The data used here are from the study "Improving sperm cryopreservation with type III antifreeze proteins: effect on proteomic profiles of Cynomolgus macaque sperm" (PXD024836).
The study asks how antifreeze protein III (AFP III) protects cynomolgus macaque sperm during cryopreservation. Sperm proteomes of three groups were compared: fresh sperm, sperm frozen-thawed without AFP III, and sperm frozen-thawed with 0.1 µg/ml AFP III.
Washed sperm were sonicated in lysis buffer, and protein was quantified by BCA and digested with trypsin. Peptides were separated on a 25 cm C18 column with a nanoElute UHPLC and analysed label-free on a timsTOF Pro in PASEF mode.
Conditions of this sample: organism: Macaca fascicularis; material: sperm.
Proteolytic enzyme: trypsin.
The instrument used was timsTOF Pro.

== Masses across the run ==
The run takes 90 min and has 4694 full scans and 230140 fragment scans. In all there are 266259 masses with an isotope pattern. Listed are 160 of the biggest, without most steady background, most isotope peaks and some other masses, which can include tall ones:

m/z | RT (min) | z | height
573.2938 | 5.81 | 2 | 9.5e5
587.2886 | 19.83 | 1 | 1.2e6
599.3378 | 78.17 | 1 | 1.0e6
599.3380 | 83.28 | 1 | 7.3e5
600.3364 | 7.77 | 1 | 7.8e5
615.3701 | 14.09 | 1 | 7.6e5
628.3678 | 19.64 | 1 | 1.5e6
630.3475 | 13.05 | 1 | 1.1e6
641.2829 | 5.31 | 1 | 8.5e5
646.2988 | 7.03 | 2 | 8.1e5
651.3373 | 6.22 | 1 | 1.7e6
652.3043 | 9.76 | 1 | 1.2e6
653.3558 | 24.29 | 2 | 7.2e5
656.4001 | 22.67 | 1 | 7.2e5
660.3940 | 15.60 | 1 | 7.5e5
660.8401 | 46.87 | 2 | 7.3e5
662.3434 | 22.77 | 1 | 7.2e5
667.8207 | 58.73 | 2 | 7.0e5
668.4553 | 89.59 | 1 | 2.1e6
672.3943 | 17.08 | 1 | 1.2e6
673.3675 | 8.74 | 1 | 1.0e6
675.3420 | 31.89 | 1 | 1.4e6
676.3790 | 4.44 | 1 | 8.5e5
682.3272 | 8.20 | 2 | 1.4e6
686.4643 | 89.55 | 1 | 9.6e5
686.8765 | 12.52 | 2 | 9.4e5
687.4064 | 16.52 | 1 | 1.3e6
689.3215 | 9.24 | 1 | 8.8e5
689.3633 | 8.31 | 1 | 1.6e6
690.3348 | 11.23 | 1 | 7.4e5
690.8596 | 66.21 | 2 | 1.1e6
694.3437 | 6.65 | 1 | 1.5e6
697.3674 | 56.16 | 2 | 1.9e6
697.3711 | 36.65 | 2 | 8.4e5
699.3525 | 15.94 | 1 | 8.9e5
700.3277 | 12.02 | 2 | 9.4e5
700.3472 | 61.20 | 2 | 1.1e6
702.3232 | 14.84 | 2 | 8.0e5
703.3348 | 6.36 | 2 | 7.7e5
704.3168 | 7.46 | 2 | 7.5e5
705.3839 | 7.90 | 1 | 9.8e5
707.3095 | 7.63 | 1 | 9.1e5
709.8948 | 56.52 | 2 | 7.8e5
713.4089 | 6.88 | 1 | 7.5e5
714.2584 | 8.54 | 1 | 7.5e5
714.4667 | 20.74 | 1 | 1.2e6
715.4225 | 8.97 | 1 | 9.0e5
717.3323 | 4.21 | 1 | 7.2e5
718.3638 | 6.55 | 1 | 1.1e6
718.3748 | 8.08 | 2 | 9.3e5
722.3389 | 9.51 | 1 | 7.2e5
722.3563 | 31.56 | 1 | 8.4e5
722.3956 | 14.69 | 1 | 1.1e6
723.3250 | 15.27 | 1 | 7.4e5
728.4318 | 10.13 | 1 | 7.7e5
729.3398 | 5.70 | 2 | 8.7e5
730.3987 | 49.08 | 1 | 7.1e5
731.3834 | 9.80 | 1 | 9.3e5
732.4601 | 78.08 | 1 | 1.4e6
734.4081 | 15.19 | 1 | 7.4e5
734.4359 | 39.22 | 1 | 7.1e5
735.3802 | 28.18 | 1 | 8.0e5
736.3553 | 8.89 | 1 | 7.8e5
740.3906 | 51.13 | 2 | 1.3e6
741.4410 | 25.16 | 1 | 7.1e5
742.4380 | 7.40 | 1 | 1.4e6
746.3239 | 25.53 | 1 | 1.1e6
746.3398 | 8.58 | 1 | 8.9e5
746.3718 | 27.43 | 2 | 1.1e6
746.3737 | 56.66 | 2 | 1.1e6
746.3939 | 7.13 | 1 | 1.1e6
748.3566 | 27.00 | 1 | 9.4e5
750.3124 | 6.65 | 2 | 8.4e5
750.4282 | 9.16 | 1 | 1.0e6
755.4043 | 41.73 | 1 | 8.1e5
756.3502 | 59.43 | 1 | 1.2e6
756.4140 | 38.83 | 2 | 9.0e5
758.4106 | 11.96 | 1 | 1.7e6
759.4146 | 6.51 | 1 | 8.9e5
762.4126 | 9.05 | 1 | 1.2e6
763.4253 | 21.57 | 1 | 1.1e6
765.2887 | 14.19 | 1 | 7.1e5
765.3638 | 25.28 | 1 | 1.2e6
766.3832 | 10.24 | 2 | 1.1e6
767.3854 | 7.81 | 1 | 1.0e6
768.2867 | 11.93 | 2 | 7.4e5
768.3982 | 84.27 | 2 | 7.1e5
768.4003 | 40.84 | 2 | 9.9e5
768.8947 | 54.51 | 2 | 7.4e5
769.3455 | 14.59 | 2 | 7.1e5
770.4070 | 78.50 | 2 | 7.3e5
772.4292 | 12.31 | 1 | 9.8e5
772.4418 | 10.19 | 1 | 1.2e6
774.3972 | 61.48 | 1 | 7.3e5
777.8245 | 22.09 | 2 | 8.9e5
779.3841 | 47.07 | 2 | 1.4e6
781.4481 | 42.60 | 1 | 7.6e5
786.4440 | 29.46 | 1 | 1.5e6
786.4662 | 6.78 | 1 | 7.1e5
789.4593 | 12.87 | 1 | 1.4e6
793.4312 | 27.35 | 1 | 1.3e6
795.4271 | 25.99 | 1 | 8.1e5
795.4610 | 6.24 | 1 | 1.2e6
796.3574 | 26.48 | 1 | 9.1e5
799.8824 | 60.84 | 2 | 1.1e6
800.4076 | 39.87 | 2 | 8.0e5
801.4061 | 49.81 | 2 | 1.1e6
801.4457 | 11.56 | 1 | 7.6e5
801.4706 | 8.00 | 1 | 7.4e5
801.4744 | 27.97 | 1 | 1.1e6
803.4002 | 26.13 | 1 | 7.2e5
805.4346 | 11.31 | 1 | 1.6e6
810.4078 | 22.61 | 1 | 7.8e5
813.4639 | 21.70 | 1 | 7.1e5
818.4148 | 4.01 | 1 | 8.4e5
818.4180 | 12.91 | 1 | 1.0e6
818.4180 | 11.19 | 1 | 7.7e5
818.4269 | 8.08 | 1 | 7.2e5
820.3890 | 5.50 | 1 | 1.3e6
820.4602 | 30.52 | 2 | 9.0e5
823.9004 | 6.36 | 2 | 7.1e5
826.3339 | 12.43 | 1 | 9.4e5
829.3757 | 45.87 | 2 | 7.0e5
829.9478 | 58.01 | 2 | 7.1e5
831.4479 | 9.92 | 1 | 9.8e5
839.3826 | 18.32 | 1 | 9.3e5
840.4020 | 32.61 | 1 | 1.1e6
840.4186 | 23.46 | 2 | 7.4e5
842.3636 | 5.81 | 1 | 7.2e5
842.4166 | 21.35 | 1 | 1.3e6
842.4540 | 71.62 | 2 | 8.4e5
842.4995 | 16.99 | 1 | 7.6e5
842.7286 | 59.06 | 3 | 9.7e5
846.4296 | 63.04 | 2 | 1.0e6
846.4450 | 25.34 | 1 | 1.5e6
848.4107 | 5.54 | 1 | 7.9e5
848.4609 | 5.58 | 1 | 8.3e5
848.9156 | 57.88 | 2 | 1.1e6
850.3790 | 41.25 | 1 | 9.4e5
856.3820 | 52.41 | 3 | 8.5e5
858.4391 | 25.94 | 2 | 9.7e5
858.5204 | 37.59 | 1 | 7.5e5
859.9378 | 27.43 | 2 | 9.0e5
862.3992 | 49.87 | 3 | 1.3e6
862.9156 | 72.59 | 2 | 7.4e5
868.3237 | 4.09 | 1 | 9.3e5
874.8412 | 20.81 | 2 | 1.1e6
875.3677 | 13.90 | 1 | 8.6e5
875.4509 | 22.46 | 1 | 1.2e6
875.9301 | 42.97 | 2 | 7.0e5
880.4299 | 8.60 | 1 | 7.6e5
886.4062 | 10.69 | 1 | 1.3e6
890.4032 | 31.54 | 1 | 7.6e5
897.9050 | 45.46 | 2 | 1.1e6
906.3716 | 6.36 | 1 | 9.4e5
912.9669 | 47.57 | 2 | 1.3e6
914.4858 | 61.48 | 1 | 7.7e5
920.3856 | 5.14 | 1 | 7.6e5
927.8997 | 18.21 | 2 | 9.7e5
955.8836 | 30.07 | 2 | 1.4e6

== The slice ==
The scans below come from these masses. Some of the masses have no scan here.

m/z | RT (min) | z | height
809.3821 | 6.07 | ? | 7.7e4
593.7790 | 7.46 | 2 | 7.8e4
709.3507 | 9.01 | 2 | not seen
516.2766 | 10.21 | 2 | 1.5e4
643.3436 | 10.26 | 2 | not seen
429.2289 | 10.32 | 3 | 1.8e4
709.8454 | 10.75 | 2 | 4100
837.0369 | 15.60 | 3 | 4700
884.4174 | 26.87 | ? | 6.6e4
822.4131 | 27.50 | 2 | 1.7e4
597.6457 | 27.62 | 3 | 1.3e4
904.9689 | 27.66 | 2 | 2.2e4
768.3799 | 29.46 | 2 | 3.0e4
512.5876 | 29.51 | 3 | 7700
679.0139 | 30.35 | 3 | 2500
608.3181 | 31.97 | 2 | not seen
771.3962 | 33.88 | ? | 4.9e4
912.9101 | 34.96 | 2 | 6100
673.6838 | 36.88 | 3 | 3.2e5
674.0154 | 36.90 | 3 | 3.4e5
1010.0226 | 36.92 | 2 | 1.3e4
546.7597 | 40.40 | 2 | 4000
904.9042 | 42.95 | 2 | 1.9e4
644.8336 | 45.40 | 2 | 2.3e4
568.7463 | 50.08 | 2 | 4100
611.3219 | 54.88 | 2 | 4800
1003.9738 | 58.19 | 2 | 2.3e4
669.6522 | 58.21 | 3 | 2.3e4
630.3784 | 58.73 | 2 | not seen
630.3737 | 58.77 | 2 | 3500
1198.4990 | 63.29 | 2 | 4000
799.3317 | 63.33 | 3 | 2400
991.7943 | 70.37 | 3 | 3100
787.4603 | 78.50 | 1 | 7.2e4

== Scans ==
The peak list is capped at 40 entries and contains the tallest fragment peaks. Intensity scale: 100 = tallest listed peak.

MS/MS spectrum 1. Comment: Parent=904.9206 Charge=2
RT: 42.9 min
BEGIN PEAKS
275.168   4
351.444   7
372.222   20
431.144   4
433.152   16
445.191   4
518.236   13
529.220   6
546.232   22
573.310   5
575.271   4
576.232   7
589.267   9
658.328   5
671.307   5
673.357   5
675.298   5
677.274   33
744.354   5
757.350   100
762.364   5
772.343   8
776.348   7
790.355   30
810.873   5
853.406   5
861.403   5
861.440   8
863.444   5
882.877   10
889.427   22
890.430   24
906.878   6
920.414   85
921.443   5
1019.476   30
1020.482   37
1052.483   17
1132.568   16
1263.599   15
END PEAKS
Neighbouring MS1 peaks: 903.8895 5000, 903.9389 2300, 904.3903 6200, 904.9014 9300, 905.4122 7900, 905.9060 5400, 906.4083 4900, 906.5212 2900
Top hit: TSEDIMLVYPAGDQNR
Estimated probability: 0.99
Labelled peaks:
| m/z | ion |
|---|---|
| 433.152 | b4 |
| 445.191 | int(SEDI) |
| 518.236 | a5 |
| 546.232 | b5 |
| 589.267 | y5 |
| 677.274 | b6 |
| 757.350 | y7 |
| 762.364 | a7 |
| 772.343 | b7-H2O |
| 790.355 | b7 |
| 810.873 | y14++ |
| 889.427 | b8 |
| 890.430 | b8 iso1 |
| 920.414 | y8 |
| 1019.476 | y9 |
| 1020.482 | y9 iso1 |
| 1052.483 | b9 |
| 1132.568 | y10 |
| 1263.599 | y11 |

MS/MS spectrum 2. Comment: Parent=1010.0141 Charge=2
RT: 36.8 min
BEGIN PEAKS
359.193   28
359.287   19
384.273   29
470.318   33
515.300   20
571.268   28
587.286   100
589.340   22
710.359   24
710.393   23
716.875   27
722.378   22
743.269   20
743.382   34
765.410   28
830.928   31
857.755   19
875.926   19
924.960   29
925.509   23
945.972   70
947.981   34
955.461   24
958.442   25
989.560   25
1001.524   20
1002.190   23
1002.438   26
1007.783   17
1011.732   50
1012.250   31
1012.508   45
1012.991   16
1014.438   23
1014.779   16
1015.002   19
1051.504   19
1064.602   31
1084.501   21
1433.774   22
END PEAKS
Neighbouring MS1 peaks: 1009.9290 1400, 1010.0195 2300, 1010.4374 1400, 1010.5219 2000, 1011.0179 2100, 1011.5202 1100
Top hit: AVVLMSHLGRPDGVPMPDK
Estimated probability: 0.90
Labelled peaks:
| m/z | ion |
|---|---|
| 359.193 | y3 |
| 587.286 | y5 |
| 743.382 | y7 |
| 765.410 | b15++ |
| 830.928 | b16++ |
| 924.960 | y17++ |
| 955.461 | y9 |
| 1001.524 | precursor-NH3++ |
| 1064.602 | b10 |

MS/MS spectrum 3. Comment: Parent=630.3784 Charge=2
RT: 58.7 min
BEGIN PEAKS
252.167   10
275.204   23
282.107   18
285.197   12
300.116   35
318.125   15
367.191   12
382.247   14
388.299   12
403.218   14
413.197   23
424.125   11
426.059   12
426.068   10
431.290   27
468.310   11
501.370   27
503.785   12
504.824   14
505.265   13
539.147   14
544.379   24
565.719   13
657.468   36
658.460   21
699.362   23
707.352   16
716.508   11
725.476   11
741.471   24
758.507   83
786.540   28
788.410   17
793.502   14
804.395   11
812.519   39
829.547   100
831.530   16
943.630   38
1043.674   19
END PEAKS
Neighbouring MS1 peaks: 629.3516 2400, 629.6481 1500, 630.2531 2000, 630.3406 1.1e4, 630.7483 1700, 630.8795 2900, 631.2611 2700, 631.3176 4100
Top hit: DTTIATILLK[Carbamyl]K
Estimated probability: 0.40
Close rivals: DTTLATILLK[Carbamyl]K 0.40; DTTIATILLKK[Carbamyl] 0.10
Labelled peaks, assuming the first:
| m/z | ion |
|---|---|
| 300.116 | b3-H2O |
| 318.125 | b3 |
| 413.197 | b4-H2O |
| 431.290 | y3 |
| 544.379 | y4 |
| 657.468 | y5 |
| 741.471 | y6-NH3 |
| 758.507 | y6 |
| 812.519 | y7-NH3 |
| 829.547 | y7 |
| 1043.674 | y9 |

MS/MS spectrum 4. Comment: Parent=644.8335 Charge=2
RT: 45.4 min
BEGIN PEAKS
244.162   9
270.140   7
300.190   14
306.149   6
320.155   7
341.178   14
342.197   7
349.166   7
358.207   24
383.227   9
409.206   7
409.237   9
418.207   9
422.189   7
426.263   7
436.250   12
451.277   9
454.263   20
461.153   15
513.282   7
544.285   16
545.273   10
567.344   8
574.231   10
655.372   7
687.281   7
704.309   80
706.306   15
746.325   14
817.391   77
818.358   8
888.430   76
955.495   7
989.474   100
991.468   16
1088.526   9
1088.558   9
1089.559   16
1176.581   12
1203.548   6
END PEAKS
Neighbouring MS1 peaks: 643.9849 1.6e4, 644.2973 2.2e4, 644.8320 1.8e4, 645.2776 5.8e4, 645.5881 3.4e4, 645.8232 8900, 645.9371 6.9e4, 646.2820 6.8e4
Top hit: LSVTALC[Carbamidomethyl]WNPK
Estimated probability: 0.99
Labelled peaks:
| m/z | ion |
|---|---|
| 244.162 | y2 |
| 300.190 | b3 |
| 341.178 | y3-NH3 |
| 358.207 | y3 |
| 383.227 | b4-H2O |
| 409.206 | y6++ |
| 454.263 | b5-H2O |
| 461.153 | int(C[Carbamidomethyl]WN) |
| 544.285 | y4 |
| 567.344 | b6-H2O |
| 687.281 | y5-NH3 |
| 704.309 | y5 |
| 817.391 | y6 |
| 888.430 | y7 |
| 989.474 | y8 |
| 1088.558 | y9 |

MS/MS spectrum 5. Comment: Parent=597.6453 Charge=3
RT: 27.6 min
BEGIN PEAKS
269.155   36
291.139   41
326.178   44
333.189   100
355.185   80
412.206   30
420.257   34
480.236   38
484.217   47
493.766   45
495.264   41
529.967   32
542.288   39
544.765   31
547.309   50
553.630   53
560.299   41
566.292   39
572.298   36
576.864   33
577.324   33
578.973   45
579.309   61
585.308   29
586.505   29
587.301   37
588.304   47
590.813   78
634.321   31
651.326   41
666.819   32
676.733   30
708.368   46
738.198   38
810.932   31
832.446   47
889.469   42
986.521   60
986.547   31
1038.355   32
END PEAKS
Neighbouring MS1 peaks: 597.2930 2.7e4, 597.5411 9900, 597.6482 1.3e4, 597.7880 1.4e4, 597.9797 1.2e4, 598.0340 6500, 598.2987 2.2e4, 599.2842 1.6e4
Top hit: GGGT[Dehydrated]VEKPPPGEGVTLWK
Estimated probability: 0.25
Close rivals: GGGTVE[Dehydrated]KPPPGEGVTLWK 0.15; something else 0.60
Positional isomers that this scan does not fully resolve.
Labelled peaks, assuming the first:
| m/z | ion |
|---|---|
| 333.189 | y2 |
| 420.257 | int(KPPP) |
| 493.766 | y9++ |
| 542.288 | y10++ |
| 544.765 | b12++ |
| 547.309 | y4 |
| 590.813 | y11++ |
| 708.368 | b8 |
| 832.446 | y7 |
| 889.469 | y8 |
| 986.521 | y9 |

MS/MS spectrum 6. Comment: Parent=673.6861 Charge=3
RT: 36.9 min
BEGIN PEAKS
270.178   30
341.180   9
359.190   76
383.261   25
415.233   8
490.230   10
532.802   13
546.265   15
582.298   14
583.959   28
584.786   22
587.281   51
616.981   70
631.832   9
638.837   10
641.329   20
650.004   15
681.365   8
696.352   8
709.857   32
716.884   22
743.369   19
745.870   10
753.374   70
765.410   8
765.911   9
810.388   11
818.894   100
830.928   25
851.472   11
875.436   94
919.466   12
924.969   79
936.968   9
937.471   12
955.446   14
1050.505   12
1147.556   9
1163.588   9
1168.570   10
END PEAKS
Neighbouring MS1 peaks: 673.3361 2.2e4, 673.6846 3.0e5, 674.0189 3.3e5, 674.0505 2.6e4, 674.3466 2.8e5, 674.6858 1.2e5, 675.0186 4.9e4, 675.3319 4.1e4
Same neutral mass as scan 2, at another charge and at about the same time. Recurring here: that scan's b15++, b16++, y3, y5, y7, y9 and y17++.
Top hit: AVVLMSHLGRPDGVPMPDK
Estimated probability: 0.99
Labelled peaks:
| m/z | ion |
|---|---|
| 270.178 | b3 |
| 341.180 | y3-H2O |
| 359.190 | y3 |
| 383.261 | b4 |
| 490.230 | y4 |
| 532.802 | b10++ |
| 583.959 | y16+++ |
| 584.786 | y11++ |
| 587.281 | y5 |
| 616.981 | y17+++ |
| 638.837 | b12++ |
| 641.329 | y12++ |
| 650.004 | y18+++ |
| 709.857 | y13++ |
| 716.884 | b14++ |
| 743.369 | y7 |
| 753.374 | y14++ |
| 765.410 | b15++ |
| 765.911 | b15++ iso1 |
| 810.388 | y15-NH3++ |
| 818.894 | y15++ |
| 830.928 | b16++ |
| 851.472 | b8 |
| 875.436 | y16++ |
| 924.969 | y17++ |
| 936.968 | b18++ |
| 937.471 | b18++ iso1 |
| 955.446 | y9 |
| 1168.570 | y11 |

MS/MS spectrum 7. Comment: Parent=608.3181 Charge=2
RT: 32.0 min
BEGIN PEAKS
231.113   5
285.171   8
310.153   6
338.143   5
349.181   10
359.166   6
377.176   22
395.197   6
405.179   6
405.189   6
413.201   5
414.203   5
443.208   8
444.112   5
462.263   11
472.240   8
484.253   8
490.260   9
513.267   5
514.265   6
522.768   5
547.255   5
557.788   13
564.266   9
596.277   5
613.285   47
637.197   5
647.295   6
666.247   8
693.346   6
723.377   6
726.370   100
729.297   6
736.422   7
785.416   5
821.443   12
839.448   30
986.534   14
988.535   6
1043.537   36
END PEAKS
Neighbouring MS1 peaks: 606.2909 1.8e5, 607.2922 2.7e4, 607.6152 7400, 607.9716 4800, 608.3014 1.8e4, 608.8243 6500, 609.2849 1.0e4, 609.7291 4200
Top hit: TAGFIIEAEHK
Estimated probability: 0.99
Labelled peaks:
| m/z | ion |
|---|---|
| 338.143 | int(AEH) |
| 349.181 | a4 |
| 359.166 | b4-H2O |
| 377.176 | b4 |
| 395.197 | y3-H2O |
| 413.201 | y3 |
| 443.208 | int(IEAE) |
| 462.263 | a5 |
| 472.240 | b5-H2O |
| 484.253 | y4 |
| 490.260 | b5 |
| 513.267 | y9-H2O++ |
| 557.788 | y10++ |
| 613.285 | y5 |
| 726.370 | y6 |
| 785.416 | b8-H2O |
| 821.443 | y7-H2O |
| 839.448 | y7 |
| 1043.537 | y9 |

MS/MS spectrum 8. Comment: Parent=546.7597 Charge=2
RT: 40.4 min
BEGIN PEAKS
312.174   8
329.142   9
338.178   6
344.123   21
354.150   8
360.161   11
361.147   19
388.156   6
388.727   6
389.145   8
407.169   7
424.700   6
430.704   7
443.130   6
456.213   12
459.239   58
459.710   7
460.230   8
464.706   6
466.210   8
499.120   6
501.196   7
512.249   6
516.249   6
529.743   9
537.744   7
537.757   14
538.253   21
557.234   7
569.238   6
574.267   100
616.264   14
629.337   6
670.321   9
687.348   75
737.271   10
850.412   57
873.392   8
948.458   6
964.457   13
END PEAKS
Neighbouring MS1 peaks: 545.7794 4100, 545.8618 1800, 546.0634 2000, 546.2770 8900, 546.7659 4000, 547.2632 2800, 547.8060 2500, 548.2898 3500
Top hit: QNYLDFHR
Estimated probability: 0.99
Labelled peaks:
| m/z | ion |
|---|---|
| 312.174 | y2 |
| 388.156 | b3-H2O |
| 389.145 | b3-NH3 |
| 459.239 | y3 |
| 459.710 | b7++ |
| 537.757 | precursor-H2O++ |
| 538.253 | precursor-NH3++ |
| 557.234 | y4-NH3 |
| 574.267 | y4 |
| 616.264 | b5-H2O |
| 670.321 | y5-NH3 |
| 687.348 | y5 |
| 850.412 | y6 |
| 964.457 | y7 |

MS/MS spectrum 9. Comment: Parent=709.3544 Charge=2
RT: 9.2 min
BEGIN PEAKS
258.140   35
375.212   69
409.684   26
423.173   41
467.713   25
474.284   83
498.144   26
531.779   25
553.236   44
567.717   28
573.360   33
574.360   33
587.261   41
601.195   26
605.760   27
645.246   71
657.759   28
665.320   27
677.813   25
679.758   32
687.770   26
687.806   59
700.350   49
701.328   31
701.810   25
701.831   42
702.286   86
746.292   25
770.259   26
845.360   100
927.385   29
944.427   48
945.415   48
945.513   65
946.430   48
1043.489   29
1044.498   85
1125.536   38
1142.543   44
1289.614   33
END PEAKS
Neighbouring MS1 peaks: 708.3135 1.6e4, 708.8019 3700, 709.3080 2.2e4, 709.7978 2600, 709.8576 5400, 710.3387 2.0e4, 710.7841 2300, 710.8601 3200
Top hit: KNDDGDTVVVVEK
Estimated probability: 0.99
Labelled peaks:
| m/z | ion |
|---|---|
| 258.140 | y2-H2O |
| 474.284 | y4 |
| 573.360 | y5 |
| 645.246 | b6 |
| 700.350 | precursor-H2O++ |
| 746.292 | b7 |
| 845.360 | b8 |
| 944.427 | b9 |
| 945.513 | y9 |
| 1043.489 | b10 |
| 1125.536 | b11-NH3 |
| 1289.614 | y12 |

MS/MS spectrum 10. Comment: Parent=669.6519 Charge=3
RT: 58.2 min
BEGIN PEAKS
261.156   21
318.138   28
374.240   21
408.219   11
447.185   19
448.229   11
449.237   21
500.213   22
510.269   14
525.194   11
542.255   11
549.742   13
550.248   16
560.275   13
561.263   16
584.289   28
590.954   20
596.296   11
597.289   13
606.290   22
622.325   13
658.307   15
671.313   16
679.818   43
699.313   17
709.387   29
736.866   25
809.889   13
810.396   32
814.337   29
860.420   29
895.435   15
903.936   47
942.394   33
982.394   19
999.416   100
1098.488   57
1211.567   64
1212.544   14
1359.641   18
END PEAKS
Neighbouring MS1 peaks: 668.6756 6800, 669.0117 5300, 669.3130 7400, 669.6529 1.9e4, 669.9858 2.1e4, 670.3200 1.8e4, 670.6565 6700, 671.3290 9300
Top hit: AESTFLFLVGQDDHNWK
Estimated probability: 0.99
Labelled peaks:
| m/z | ion |
|---|---|
| 261.156 | int(FL) |
| 374.240 | int(LFL) |
| 449.237 | int(STFL) |
| 500.213 | y8++ |
| 549.742 | y9++ |
| 550.248 | y9++ iso1 |
| 584.289 | y4 |
| 597.289 | y10-H2O++ |
| 606.290 | y10++ |
| 671.313 | y11-NH3++ |
| 679.818 | y11++ |
| 699.313 | y5 |
| 809.889 | y13++ |
| 814.337 | y6 |
| 860.420 | y14++ |
| 903.936 | y15++ |
| 942.394 | y7 |
| 982.394 | y8-NH3 |
| 999.416 | y8 |
| 1098.488 | y9 |
| 1211.567 | y10 |

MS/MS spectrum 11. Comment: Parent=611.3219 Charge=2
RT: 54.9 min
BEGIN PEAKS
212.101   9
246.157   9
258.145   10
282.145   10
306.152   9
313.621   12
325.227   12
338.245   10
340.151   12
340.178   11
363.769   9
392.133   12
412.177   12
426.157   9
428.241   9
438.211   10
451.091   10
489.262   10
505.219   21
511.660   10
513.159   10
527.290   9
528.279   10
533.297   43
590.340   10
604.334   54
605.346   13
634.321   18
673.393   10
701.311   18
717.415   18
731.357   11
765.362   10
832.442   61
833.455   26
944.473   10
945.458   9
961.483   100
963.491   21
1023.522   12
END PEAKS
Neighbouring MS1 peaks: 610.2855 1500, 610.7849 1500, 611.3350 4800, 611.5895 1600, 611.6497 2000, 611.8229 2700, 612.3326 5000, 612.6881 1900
Top hit: LFEDLASLTGR
Estimated probability: 0.99
Labelled peaks:
| m/z | ion |
|---|---|
| 258.145 | y5-H2O++ |
| 505.219 | b4 |
| 533.297 | y5 |
| 604.334 | y6 |
| 717.415 | y7 |
| 832.442 | y8 |
| 961.483 | y9 |

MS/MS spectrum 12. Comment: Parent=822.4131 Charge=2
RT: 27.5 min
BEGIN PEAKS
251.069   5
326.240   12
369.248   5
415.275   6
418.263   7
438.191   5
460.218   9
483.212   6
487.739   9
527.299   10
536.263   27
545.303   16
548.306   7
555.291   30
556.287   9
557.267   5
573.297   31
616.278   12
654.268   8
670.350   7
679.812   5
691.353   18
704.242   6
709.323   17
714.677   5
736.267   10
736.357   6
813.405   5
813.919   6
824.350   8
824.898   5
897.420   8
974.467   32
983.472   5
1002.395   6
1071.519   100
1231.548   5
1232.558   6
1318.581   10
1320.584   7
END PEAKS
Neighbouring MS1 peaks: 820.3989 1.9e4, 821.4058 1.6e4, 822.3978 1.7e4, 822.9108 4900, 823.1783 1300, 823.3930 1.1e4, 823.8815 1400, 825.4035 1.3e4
Top hit: LIVSC[Carbamidomethyl]PPGEGSETGIK
Estimated probability: 0.90
Labelled peaks:
| m/z | ion |
|---|---|
| 326.240 | b3 |
| 418.263 | y4 |
| 438.191 | int(PPGEG) |
| 460.218 | int(IVSC[Carbamidomethyl]) |
| 487.739 | y10++ |
| 536.263 | y11++ |
| 545.303 | a5 |
| 555.291 | b5-H2O |
| 573.297 | b5 |
| 616.278 | y12++ |
| 670.350 | b6 |
| 691.353 | y7 |
| 709.323 | y14++ |
| 813.405 | precursor-H2O++ |
| 974.467 | y10 |
| 1071.519 | y11 |
| 1231.548 | y12 |
| 1232.558 | y12 iso1 |
| 1318.581 | y13 |

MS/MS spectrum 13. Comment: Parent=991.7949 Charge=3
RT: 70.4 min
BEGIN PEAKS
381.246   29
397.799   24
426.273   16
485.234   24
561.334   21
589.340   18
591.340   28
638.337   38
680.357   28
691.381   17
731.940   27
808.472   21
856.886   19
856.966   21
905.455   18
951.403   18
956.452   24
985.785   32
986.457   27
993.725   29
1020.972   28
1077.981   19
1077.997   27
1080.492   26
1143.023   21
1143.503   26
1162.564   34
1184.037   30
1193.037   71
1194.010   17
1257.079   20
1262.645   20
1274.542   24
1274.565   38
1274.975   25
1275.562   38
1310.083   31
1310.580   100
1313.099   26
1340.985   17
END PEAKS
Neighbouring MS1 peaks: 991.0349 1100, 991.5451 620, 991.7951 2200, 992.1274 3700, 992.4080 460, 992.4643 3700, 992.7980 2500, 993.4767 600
Top hit: AGILAYTEDEVVSTDFVGDSHSSIFDAK
Estimated probability: 0.90
Labelled peaks:
| m/z | ion |
|---|---|
| 426.273 | b5 |
| 561.334 | a6 |
| 589.340 | b6 |
| 680.357 | y6 |
| 856.886 | y16++ |
| 985.785 | precursor-H2O+++ |
| 1077.997 | y20++ |
| 1162.564 | b11 |
| 1184.037 | y22-H2O++ |
| 1193.037 | y22++ |
| 1274.565 | y23++ |
| 1310.083 | y24++ |

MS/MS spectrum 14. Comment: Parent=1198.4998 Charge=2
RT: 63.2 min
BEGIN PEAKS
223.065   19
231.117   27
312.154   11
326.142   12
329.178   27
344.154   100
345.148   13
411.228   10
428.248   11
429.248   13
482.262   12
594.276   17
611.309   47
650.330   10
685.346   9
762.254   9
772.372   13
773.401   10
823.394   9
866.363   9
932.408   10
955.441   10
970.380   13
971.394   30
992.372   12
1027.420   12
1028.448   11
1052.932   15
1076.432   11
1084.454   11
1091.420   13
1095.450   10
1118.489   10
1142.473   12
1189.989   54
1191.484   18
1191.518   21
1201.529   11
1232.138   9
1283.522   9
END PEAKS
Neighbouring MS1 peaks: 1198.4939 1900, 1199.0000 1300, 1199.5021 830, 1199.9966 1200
Top hit: NLTPNAPNMC[Carbamidomethyl]GMYC[Carbamidomethyl]SDLLNPN
Estimated probability: 0.90
Labelled peaks:
| m/z | ion |
|---|---|
| 312.154 | b3-NH3 |
| 326.142 | y3-H2O |
| 329.178 | b3 |
| 344.154 | y3 |
| 594.276 | b6-NH3 |
| 611.309 | b6 |
| 685.346 | y6 |
| 772.372 | y7 |
| 932.408 | y8 |
| 1095.450 | b10-H2O |
| 1189.989 | precursor-NH3++ |
| 1283.522 | y11 |

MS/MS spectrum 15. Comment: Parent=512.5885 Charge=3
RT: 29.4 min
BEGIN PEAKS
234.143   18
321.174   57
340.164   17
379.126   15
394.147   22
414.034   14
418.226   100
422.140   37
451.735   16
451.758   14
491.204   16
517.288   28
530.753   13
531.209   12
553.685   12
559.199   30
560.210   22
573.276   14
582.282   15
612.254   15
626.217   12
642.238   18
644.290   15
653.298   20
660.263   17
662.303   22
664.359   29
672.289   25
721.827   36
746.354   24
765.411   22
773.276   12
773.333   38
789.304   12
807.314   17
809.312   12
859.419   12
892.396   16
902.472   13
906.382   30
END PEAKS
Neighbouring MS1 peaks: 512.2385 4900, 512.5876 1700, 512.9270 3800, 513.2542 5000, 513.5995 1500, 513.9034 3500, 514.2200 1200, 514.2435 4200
Top hit: VLC[Carbamidomethyl]NFHTFVPSSK
Estimated probability: 0.99
Labelled peaks:
| m/z | ion |
|---|---|
| 234.143 | y2 |
| 321.174 | y3 |
| 418.226 | y4 |
| 451.735 | y8++ |
| 517.288 | y5 |
| 559.199 | int(C[Carbamidomethyl]NFH) |
| 573.276 | y10-H2O++ |
| 582.282 | y10++ |
| 653.298 | y11-H2O++ |
| 662.303 | y11++ |
| 664.359 | y6 |
| 765.411 | y7 |
| 902.472 | y8 |

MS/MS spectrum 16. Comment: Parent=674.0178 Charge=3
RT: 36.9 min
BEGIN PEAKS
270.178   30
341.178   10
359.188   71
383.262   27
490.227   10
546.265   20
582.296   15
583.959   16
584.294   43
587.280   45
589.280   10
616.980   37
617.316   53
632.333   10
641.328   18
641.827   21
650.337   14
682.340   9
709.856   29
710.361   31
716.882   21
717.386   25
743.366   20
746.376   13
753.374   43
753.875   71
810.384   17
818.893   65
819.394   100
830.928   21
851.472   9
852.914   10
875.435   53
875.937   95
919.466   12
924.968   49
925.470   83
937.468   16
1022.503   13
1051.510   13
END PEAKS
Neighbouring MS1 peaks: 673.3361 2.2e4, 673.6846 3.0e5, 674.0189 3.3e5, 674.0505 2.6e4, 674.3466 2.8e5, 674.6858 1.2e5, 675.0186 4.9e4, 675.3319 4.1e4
Top hit: AVVLMSHLGRPDGVPMPDK at M+1
Estimated probability: 0.80
Close rivals: something else 0.20
Labelled peaks:
| m/z | ion |
|---|---|
| 270.178 | b3 |
| 341.178 | y3-H2O |
| 359.188 | y3 |
| 383.262 | b4 |
| 490.227 | y4 |
| 583.959 | y16+++ |
| 584.294 | y16+++ iso1 |
| 587.280 | y5 |
| 616.980 | y17+++ |
| 617.316 | y17+++ iso1 |
| 641.328 | y12++ |
| 641.827 | y12++ iso1 |
| 709.856 | y13++ |
| 710.361 | y13++ iso1 |
| 716.882 | b14++ |
| 717.386 | b14++ iso1 |
| 743.366 | y7 |
| 753.374 | y14++ |
| 753.875 | y14++ iso1 |
| 810.384 | y15-NH3++ |
| 818.893 | y15++ |
| 819.394 | y15++ iso1 |
| 830.928 | b16++ |
| 851.472 | b8 |
| 875.435 | y16++ |
| 875.937 | y16++ iso1 |
| 924.968 | y17++ |
| 925.470 | y17++ iso1 |

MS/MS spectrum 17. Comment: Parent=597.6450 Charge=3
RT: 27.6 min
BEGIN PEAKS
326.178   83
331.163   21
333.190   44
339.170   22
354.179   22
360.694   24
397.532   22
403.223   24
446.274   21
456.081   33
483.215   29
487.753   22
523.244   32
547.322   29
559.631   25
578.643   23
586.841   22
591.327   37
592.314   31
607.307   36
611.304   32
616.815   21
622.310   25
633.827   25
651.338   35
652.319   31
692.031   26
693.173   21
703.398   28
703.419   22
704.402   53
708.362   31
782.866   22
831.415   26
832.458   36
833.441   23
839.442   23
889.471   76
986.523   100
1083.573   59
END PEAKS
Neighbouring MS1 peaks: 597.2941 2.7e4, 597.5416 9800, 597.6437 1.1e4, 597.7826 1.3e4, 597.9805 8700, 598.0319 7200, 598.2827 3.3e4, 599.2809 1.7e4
Top hit: GGGT[Dehydrated]VEKPPPGEGVTLWK
Estimated probability: 0.45
Close rivals: GGGTVE[Dehydrated]KPPPGEGVTLWK 0.40; something else 0.15
Positional isomers that this scan does not fully resolve.
Labelled peaks, assuming the first:
| m/z | ion |
|---|---|
| 326.178 | a5 |
| 333.190 | y2 |
| 354.179 | b5 |
| 446.274 | y3 |
| 483.215 | b6 |
| 547.322 | y4 |
| 559.631 | y16+++ |
| 578.643 | y17+++ |
| 611.304 | b7 |
| 703.419 | y6 |
| 708.362 | b8 |
| 832.458 | y7 |
| 889.471 | y8 |
| 986.523 | y9 |
| 1083.573 | y10 |

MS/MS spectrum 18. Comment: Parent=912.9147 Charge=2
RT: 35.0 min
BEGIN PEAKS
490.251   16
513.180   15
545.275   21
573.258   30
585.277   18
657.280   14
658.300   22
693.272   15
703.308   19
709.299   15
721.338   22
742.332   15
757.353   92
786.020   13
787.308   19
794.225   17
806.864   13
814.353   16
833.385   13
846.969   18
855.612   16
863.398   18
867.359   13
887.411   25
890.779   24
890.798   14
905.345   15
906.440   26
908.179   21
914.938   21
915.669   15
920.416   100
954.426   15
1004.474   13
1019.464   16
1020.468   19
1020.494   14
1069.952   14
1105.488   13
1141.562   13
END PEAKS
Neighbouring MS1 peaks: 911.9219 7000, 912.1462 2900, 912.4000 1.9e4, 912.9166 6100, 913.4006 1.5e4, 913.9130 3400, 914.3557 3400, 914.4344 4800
Relative to scan 1, the neutral mass is about 15.99 Da heavier. Recurring here: that scan's y7 and y8. Shifted by that mass: that scan's b6 to 693.272.
Top hit: TSEDIM[Oxidation]LVYPAGDQNR
Estimated probability: 0.60
Close rivals: something else 0.40
Labelled peaks:
| m/z | ion |
|---|---|
| 693.272 | b6 |
| 757.353 | y7 |
| 887.411 | b8-H2O |
| 920.416 | y8 |

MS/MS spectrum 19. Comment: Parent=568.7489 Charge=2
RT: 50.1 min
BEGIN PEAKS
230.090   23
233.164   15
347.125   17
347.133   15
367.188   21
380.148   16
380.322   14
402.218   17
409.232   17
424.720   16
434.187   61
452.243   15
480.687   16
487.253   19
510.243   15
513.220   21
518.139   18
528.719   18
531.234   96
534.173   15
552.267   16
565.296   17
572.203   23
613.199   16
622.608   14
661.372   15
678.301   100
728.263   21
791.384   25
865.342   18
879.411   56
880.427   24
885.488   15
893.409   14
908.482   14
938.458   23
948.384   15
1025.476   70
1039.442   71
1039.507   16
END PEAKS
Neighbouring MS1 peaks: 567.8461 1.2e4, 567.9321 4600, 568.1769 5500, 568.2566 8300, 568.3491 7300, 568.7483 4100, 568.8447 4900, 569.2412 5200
Top hit: PC[Carbamidomethyl]ADQSSFPK
Estimated probability: 0.45
Close rivals: something else 0.55
Labelled peaks:
| m/z | ion |
|---|---|
| 565.296 | y5 |
| 572.203 | b5 |
| 728.263 | b7-H2O |
| 879.411 | y8 |
| 1039.442 | y9 |

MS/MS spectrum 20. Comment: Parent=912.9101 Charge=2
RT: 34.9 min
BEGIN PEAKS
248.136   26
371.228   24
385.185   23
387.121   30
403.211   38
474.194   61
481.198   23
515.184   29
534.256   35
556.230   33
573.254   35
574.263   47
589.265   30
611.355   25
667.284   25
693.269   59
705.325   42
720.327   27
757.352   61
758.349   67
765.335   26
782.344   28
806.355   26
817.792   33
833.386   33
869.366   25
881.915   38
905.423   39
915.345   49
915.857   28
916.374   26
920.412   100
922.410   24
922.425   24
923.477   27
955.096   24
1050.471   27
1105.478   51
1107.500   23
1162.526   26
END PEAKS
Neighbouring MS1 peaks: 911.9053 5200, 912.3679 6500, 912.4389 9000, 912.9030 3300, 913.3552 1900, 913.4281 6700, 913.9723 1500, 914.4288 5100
Against scan 1, this peptide measures about 15.98 Da heavier. The peaks in common include scan 1's y5, y7 and y8. Shifted by that mass: that scan's b6 to 693.269, b8 to 905.423.
Top hit: TSEDIM[Oxidation]LVYPAGDQNR
Estimated probability: 0.90
Labelled peaks:
| m/z | ion |
|---|---|
| 589.265 | y5 |
| 693.269 | b6 |
| 757.352 | y7 |
| 806.355 | b7 |
| 905.423 | b8 |
| 920.412 | y8 |
| 1050.471 | b9-H2O |

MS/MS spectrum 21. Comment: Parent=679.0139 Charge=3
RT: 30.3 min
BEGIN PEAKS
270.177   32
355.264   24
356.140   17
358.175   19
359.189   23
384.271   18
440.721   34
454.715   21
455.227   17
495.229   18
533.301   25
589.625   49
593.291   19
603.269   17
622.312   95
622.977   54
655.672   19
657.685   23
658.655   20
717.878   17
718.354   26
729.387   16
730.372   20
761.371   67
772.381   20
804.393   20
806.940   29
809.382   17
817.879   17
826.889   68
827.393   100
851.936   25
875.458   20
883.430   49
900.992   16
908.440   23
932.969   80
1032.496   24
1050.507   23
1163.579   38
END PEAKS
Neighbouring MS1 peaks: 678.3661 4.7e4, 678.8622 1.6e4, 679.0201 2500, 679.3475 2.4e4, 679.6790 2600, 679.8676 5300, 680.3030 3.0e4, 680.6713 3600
Relative to scan 6, the neutral mass is about 15.98 Da heavier. Shared peaks include scan 6's b3 and y3. Shifted by that mass, divided by the ion's charge: that scan's y5 to 603.269, y14++ to 761.371, y15++ to 826.889, y16++ to 883.430, y17++ to 932.969.
Top hit: AVVLMSHLGRPDGVPM[Oxidation]PDK
Estimated probability: 0.90
Labelled peaks:
| m/z | ion |
|---|---|
| 270.177 | b3 |
| 359.189 | y3 |
| 603.269 | y5 |
| 622.312 | y17+++ |
| 657.685 | precursor-CH4SO+++ |
| 761.371 | y14++ |
| 817.879 | y15-H2O++ |
| 826.889 | y15++ |
| 827.393 | y15++ iso1 |
| 883.430 | y16++ |
| 932.969 | y17++ |

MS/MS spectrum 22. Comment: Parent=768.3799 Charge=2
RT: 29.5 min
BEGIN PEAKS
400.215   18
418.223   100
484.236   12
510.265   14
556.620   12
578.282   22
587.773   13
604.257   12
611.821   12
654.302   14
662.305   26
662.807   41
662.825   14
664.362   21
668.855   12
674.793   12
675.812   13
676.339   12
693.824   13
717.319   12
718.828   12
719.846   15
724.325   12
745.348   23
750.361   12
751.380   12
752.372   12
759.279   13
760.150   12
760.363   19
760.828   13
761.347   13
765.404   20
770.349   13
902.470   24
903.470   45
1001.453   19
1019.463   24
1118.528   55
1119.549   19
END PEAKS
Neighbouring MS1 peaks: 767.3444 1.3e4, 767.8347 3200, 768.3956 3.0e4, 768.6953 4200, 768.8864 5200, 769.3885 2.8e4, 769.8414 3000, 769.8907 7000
Same neutral mass as scan 15, in a different charge state and at about the same time. Shared peaks include scan 15's y4, y6, y7, y8 and y11++.
Top hit: VLC[Carbamidomethyl]NFHTFVPSSK
Estimated probability: 0.99
Labelled peaks:
| m/z | ion |
|---|---|
| 400.215 | y4-H2O |
| 418.223 | y4 |
| 662.305 | y11++ |
| 662.807 | y11++ iso1 |
| 664.362 | y6 |
| 765.404 | y7 |
| 902.470 | y8 |
| 1001.453 | b8-H2O |
| 1019.463 | b8 |
| 1118.528 | b9 |

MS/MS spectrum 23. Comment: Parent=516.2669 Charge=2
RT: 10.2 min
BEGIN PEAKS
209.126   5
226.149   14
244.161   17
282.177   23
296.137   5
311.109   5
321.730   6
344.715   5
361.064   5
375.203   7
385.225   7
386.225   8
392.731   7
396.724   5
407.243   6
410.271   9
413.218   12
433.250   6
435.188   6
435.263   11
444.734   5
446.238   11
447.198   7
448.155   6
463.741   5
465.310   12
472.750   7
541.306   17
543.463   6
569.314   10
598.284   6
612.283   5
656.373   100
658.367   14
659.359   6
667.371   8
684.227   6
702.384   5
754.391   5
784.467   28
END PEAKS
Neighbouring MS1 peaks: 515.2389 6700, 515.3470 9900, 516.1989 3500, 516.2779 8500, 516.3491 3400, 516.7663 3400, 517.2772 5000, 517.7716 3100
Top hit: SC[Carbamidomethyl]KPLAMPK
Estimated probability: 0.99
Labelled peaks:
| m/z | ion |
|---|---|
| 244.161 | y2 |
| 282.177 | int(PLA) |
| 375.203 | y3 |
| 410.271 | int(KPLA) |
| 413.218 | int(PLAM) |
| 446.238 | y4 |
| 472.750 | y8++ |
| 656.373 | y6 |
| 784.467 | y7 |

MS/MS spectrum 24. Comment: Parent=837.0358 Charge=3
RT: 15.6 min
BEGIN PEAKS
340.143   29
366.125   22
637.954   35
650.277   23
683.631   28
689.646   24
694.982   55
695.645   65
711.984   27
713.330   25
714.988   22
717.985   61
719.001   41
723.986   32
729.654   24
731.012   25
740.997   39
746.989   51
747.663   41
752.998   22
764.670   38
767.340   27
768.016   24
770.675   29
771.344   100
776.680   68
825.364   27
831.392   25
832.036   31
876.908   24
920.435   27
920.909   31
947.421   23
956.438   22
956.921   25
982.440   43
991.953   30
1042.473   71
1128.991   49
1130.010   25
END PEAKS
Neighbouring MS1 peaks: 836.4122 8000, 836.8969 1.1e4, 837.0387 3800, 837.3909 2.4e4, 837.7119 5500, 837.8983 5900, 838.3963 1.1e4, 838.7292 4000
Top hit: ERDQSETGLHKPC[Carbamidomethyl]DVSAATSSAY
Estimated probability: 0.55
Close rivals: something else 0.45
Labelled peaks:
| m/z | ion |
|---|---|
| 876.908 | b15++ |
| 920.435 | b16++ |
| 947.421 | y18++ |
| 982.440 | b18-H2O++ |
| 1128.991 | b21++ |

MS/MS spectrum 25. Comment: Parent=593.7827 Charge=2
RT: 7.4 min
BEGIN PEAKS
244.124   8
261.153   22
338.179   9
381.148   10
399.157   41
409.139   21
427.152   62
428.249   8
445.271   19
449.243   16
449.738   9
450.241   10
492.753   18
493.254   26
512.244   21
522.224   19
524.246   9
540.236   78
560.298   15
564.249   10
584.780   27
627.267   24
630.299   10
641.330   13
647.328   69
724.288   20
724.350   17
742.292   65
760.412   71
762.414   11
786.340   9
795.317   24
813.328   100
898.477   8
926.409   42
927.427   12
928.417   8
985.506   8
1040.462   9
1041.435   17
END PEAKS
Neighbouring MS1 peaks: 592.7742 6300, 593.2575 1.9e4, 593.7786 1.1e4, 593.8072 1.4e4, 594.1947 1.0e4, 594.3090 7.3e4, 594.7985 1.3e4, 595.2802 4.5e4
Top hit: SDSHLSDALNK
Estimated probability: 0.99
Labelled peaks:
| m/z | ion |
|---|---|
| 244.124 | y2-NH3 |
| 261.153 | y2 |
| 338.179 | int(SHL) |
| 399.157 | a4 |
| 409.139 | b4-H2O |
| 427.152 | b4 |
| 428.249 | y4-NH3 |
| 445.271 | y4 |
| 449.243 | y8++ |
| 492.753 | y9++ |
| 512.244 | a5 |
| 522.224 | b5-H2O |
| 540.236 | b5 |
| 560.298 | y5 |
| 584.780 | precursor-H2O++ |
| 627.267 | b6 |
| 630.299 | y6-NH3 |
| 647.328 | y6 |
| 724.288 | b7-H2O |
| 742.292 | b7 |
| 760.412 | y7 |
| 795.317 | b8-H2O |
| 813.328 | b8 |
| 926.409 | b9 |
| 1040.462 | b10 |

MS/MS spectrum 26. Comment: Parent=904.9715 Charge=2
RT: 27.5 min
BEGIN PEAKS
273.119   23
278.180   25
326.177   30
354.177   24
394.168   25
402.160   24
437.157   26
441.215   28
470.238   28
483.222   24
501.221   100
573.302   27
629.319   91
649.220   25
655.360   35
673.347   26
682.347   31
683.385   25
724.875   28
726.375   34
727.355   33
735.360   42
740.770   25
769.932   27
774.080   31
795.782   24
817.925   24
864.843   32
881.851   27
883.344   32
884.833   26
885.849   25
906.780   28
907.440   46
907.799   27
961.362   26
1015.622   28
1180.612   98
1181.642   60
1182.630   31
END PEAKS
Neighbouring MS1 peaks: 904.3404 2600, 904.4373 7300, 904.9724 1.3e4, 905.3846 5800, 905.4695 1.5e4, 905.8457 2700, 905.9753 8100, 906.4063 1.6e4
Top hit: GGGTVEKPPPGEGVTLWK
Estimated probability: 0.90
Labelled peaks:
| m/z | ion |
|---|---|
| 273.119 | b4 |
| 354.177 | b5-H2O |
| 483.222 | b6-H2O |
| 501.221 | b6 |
| 629.319 | b7 |
| 673.347 | b15-H2O++ |
| 682.347 | b15++ |
| 726.375 | b8 |

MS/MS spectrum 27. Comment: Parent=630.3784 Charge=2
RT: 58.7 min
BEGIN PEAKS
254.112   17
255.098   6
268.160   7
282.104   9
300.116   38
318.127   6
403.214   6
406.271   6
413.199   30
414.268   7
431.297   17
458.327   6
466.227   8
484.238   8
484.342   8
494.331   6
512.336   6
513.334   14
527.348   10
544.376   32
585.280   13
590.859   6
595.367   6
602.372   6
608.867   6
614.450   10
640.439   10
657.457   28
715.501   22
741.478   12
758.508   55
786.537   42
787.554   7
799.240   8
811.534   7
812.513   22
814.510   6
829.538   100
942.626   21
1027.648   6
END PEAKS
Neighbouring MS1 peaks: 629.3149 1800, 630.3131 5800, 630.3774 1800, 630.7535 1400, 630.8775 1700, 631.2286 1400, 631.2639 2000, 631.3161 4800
Top hit: DTTIATILLK[Carbamyl]K
Estimated probability: 0.45
Close rivals: DTTLATILLK[Carbamyl]K 0.45; something else 0.10
The sequence fits with Ile and with Leu.
Labelled peaks, assuming the first:
| m/z | ion |
|---|---|
| 300.116 | b3-H2O |
| 318.127 | b3 |
| 406.271 | y7-H2O++ |
| 413.199 | b4-H2O |
| 414.268 | y3-NH3 |
| 431.297 | y3 |
| 484.238 | b5-H2O |
| 513.334 | y9-H2O++ |
| 527.348 | y4-NH3 |
| 544.376 | y4 |
| 585.280 | b6-H2O |
| 640.439 | y5-NH3 |
| 657.457 | y5 |
| 741.478 | y6-NH3 |
| 758.508 | y6 |
| 811.534 | y7-H2O |
| 812.513 | y7-NH3 |
| 829.538 | y7 |
| 942.626 | y8 |

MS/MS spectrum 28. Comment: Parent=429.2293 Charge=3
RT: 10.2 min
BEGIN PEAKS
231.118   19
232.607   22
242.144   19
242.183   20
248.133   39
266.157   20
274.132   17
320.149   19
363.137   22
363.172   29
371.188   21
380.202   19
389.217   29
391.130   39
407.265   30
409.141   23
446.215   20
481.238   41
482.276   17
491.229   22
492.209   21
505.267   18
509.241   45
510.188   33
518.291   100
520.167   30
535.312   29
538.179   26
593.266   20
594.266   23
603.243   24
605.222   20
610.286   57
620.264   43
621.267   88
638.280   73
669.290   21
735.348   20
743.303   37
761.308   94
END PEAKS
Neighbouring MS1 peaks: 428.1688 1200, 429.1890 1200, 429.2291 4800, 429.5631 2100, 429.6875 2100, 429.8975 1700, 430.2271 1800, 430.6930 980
Top hit: KHNEEIQFLK
Estimated probability: 0.95
Labelled peaks:
| m/z | ion |
|---|---|
| 242.183 | y2-H2O |
| 266.157 | b2 |
| 363.172 | b3-NH3 |
| 371.188 | int(EIQ) |
| 380.202 | b3 |
| 389.217 | y6++ |
| 407.265 | y3 |
| 491.229 | b4-H2O |
| 492.209 | b4-NH3 |
| 509.241 | b4 |
| 510.188 | int(HNEE) |
| 518.291 | y4-NH3 |
| 535.312 | y4 |
| 610.286 | a5 |
| 620.264 | b5-H2O |
| 621.267 | b5-NH3 |
| 638.280 | b5 |

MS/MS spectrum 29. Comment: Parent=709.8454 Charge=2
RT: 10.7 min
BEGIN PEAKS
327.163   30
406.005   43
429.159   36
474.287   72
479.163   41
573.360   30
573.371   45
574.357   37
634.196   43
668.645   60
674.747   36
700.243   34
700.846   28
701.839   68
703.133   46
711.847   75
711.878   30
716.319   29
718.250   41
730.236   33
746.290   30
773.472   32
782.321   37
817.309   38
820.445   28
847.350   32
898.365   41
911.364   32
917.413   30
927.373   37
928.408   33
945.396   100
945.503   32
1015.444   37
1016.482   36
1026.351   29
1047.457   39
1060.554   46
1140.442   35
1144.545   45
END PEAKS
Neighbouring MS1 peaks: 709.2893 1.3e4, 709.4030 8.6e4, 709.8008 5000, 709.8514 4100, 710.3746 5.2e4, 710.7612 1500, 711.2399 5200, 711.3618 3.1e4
Top hit: KN[Deamidated]DDGDTVVVVEK
Estimated probability: 0.25
Close rivals: something else 0.75
Labelled peaks:
| m/z | ion |
|---|---|
| 474.287 | y4 |
| 573.360 | y5 |
| 700.846 | precursor-H2O++ |
| 773.472 | y7 |
| 1060.554 | y10 |

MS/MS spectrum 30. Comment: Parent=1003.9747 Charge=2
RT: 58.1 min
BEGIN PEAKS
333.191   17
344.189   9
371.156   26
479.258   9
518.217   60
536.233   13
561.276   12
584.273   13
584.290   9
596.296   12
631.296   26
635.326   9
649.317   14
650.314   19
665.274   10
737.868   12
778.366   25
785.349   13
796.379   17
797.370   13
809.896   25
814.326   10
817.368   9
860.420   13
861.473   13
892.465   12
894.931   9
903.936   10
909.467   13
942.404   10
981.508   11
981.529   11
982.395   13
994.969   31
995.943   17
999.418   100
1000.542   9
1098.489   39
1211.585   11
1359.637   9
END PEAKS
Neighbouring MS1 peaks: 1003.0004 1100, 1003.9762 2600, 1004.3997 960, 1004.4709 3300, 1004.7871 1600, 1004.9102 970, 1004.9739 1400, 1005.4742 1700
Same neutral mass as scan 10, at another charge and at about the same time. The peaks in common include that scan's y4, y7, y8, y9, y10, y13++, y14++ and y15++.
Top hit: AESTFLFLVGQDDHNWK
Estimated probability: 0.99
Labelled peaks:
| m/z | ion |
|---|---|
| 333.191 | y2 |
| 371.156 | b4-H2O |
| 518.217 | b5-H2O |
| 536.233 | b5 |
| 584.290 | y4 |
| 631.296 | b6-H2O |
| 649.317 | b6 |
| 778.366 | b7-H2O |
| 796.379 | b7 |
| 809.896 | y13++ |
| 860.420 | y14++ |
| 894.931 | y15-H2O++ |
| 903.936 | y15++ |
| 909.467 | b8 |
| 942.404 | y7 |
| 982.395 | y8-NH3 |
| 994.969 | precursor-H2O++ |
| 999.418 | y8 |
| 1098.489 | y9 |
| 1211.585 | y10 |

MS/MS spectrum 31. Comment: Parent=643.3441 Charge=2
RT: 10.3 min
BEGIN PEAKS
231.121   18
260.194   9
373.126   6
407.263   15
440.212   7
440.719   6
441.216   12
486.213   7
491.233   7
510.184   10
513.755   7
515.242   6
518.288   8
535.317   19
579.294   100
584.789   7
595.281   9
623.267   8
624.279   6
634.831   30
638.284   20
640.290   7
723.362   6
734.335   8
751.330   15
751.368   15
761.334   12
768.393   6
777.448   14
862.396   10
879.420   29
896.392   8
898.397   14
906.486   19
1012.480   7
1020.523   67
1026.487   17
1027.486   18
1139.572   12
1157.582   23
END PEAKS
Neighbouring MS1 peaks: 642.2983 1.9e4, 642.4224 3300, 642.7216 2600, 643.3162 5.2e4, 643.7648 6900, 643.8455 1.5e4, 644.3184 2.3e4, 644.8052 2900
The same neutral mass as scan 28, at another charge and at about the same time. Shared peaks include that scan's b5, y3 and y4.
Top hit: KHNEEIQFLK
Estimated probability: 0.99
Labelled peaks:
| m/z | ion |
|---|---|
| 260.194 | y2 |
| 407.263 | y3 |
| 440.212 | b7++ |
| 486.213 | int(NEEI) |
| 491.233 | b4-H2O |
| 513.755 | b8++ |
| 518.288 | y4-NH3 |
| 535.317 | y4 |
| 579.294 | y9++ |
| 634.831 | precursor-NH3++ |
| 638.284 | b5 |
| 734.335 | b6-NH3 |
| 751.368 | b6 |
| 777.448 | y6 |
| 862.396 | b7-NH3 |
| 879.420 | b7 |
| 906.486 | y7 |
| 1020.523 | y8 |
| 1026.487 | b8 |
| 1027.486 | b8 iso1 |
| 1139.572 | b9 |
| 1157.582 | y9 |

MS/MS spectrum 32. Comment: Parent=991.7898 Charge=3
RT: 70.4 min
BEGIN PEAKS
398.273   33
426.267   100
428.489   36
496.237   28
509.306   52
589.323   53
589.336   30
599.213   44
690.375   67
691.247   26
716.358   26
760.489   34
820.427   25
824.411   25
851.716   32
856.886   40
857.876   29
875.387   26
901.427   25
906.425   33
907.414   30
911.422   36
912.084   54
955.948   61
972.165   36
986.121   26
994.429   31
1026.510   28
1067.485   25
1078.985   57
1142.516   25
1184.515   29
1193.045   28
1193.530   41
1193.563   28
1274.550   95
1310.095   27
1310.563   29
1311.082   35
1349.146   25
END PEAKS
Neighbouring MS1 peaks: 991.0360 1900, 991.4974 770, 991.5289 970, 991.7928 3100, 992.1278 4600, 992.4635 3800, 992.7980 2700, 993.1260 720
Same precursor as scan 13 and at about the same time. Shared peaks include scan 13's b5, b6, y16++, y22++, y23++ and y24++.
Top hit: AGILAYTEDEVVSTDFVGDSHSSIFDAK
Estimated probability: 0.90
Labelled peaks:
| m/z | ion |
|---|---|
| 398.273 | a5 |
| 426.267 | b5 |
| 496.237 | y9++ |
| 589.336 | b6 |
| 690.375 | b7 |
| 856.886 | y16++ |
| 906.425 | y17++ |
| 911.422 | y25+++ |
| 955.948 | y18++ |
| 986.121 | precursor-NH3+++ |
| 1142.516 | y21++ |
| 1184.515 | y22-NH3++ |
| 1193.045 | y22++ |
| 1274.550 | y23++ |
| 1310.095 | y24++ |

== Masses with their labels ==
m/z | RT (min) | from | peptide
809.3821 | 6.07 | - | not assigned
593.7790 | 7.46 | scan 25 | SDSHLSDALNK
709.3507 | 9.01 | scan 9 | KNDDGDTVVVVEK
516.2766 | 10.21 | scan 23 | SC[Carbamidomethyl]KPLAMPK
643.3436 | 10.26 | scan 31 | KHNEEIQFLK
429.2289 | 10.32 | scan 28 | KHNEEIQFLK
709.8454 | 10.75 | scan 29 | KN[Deamidated]DDGDTVVVVEK (only a guess)
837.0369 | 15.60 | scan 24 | ERDQSETGLHKPC[Carbamidomethyl]DVSAATSSAY (uncertain)
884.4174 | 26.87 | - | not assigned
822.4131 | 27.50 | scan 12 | LIVSC[Carbamidomethyl]PPGEGSETGIK
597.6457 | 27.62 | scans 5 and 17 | GGGT[Dehydrated]VEKPPPGEGVTLWK (site uncertain)
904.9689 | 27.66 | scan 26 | GGGTVEKPPPGEGVTLWK
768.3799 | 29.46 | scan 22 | VLC[Carbamidomethyl]NFHTFVPSSK
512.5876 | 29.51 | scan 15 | VLC[Carbamidomethyl]NFHTFVPSSK
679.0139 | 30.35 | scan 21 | AVVLMSHLGRPDGVPM[Oxidation]PDK
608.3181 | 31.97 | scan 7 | TAGFIIEAEHK
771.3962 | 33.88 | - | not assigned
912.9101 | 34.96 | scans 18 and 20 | TSEDIM[Oxidation]LVYPAGDQNR
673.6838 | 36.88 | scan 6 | AVVLMSHLGRPDGVPMPDK
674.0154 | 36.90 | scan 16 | AVVLMSHLGRPDGVPMPDK at M+1 (uncertain)
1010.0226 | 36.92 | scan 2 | AVVLMSHLGRPDGVPMPDK
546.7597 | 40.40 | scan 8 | QNYLDFHR
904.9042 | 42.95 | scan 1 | TSEDIMLVYPAGDQNR
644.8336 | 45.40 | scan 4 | LSVTALC[Carbamidomethyl]WNPK
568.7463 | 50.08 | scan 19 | PC[Carbamidomethyl]ADQSSFPK (only a guess)
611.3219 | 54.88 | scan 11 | LFEDLASLTGR
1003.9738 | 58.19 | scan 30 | AESTFLFLVGQDDHNWK
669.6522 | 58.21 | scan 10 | AESTFLFLVGQDDHNWK
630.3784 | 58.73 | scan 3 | DTTIATILLK[Carbamyl]K (site uncertain)
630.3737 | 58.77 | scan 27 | DTTIATILLK[Carbamyl]K (I or L uncertain)
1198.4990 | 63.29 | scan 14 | NLTPNAPNMC[Carbamidomethyl]GMYC[Carbamidomethyl]SDLLNPN
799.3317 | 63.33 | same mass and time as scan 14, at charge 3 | NLTPNAPNMC[Carbamidomethyl]GMYC[Carbamidomethyl]SDLLNPN
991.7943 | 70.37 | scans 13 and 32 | AGILAYTEDEVVSTDFVGDSHSSIFDAK
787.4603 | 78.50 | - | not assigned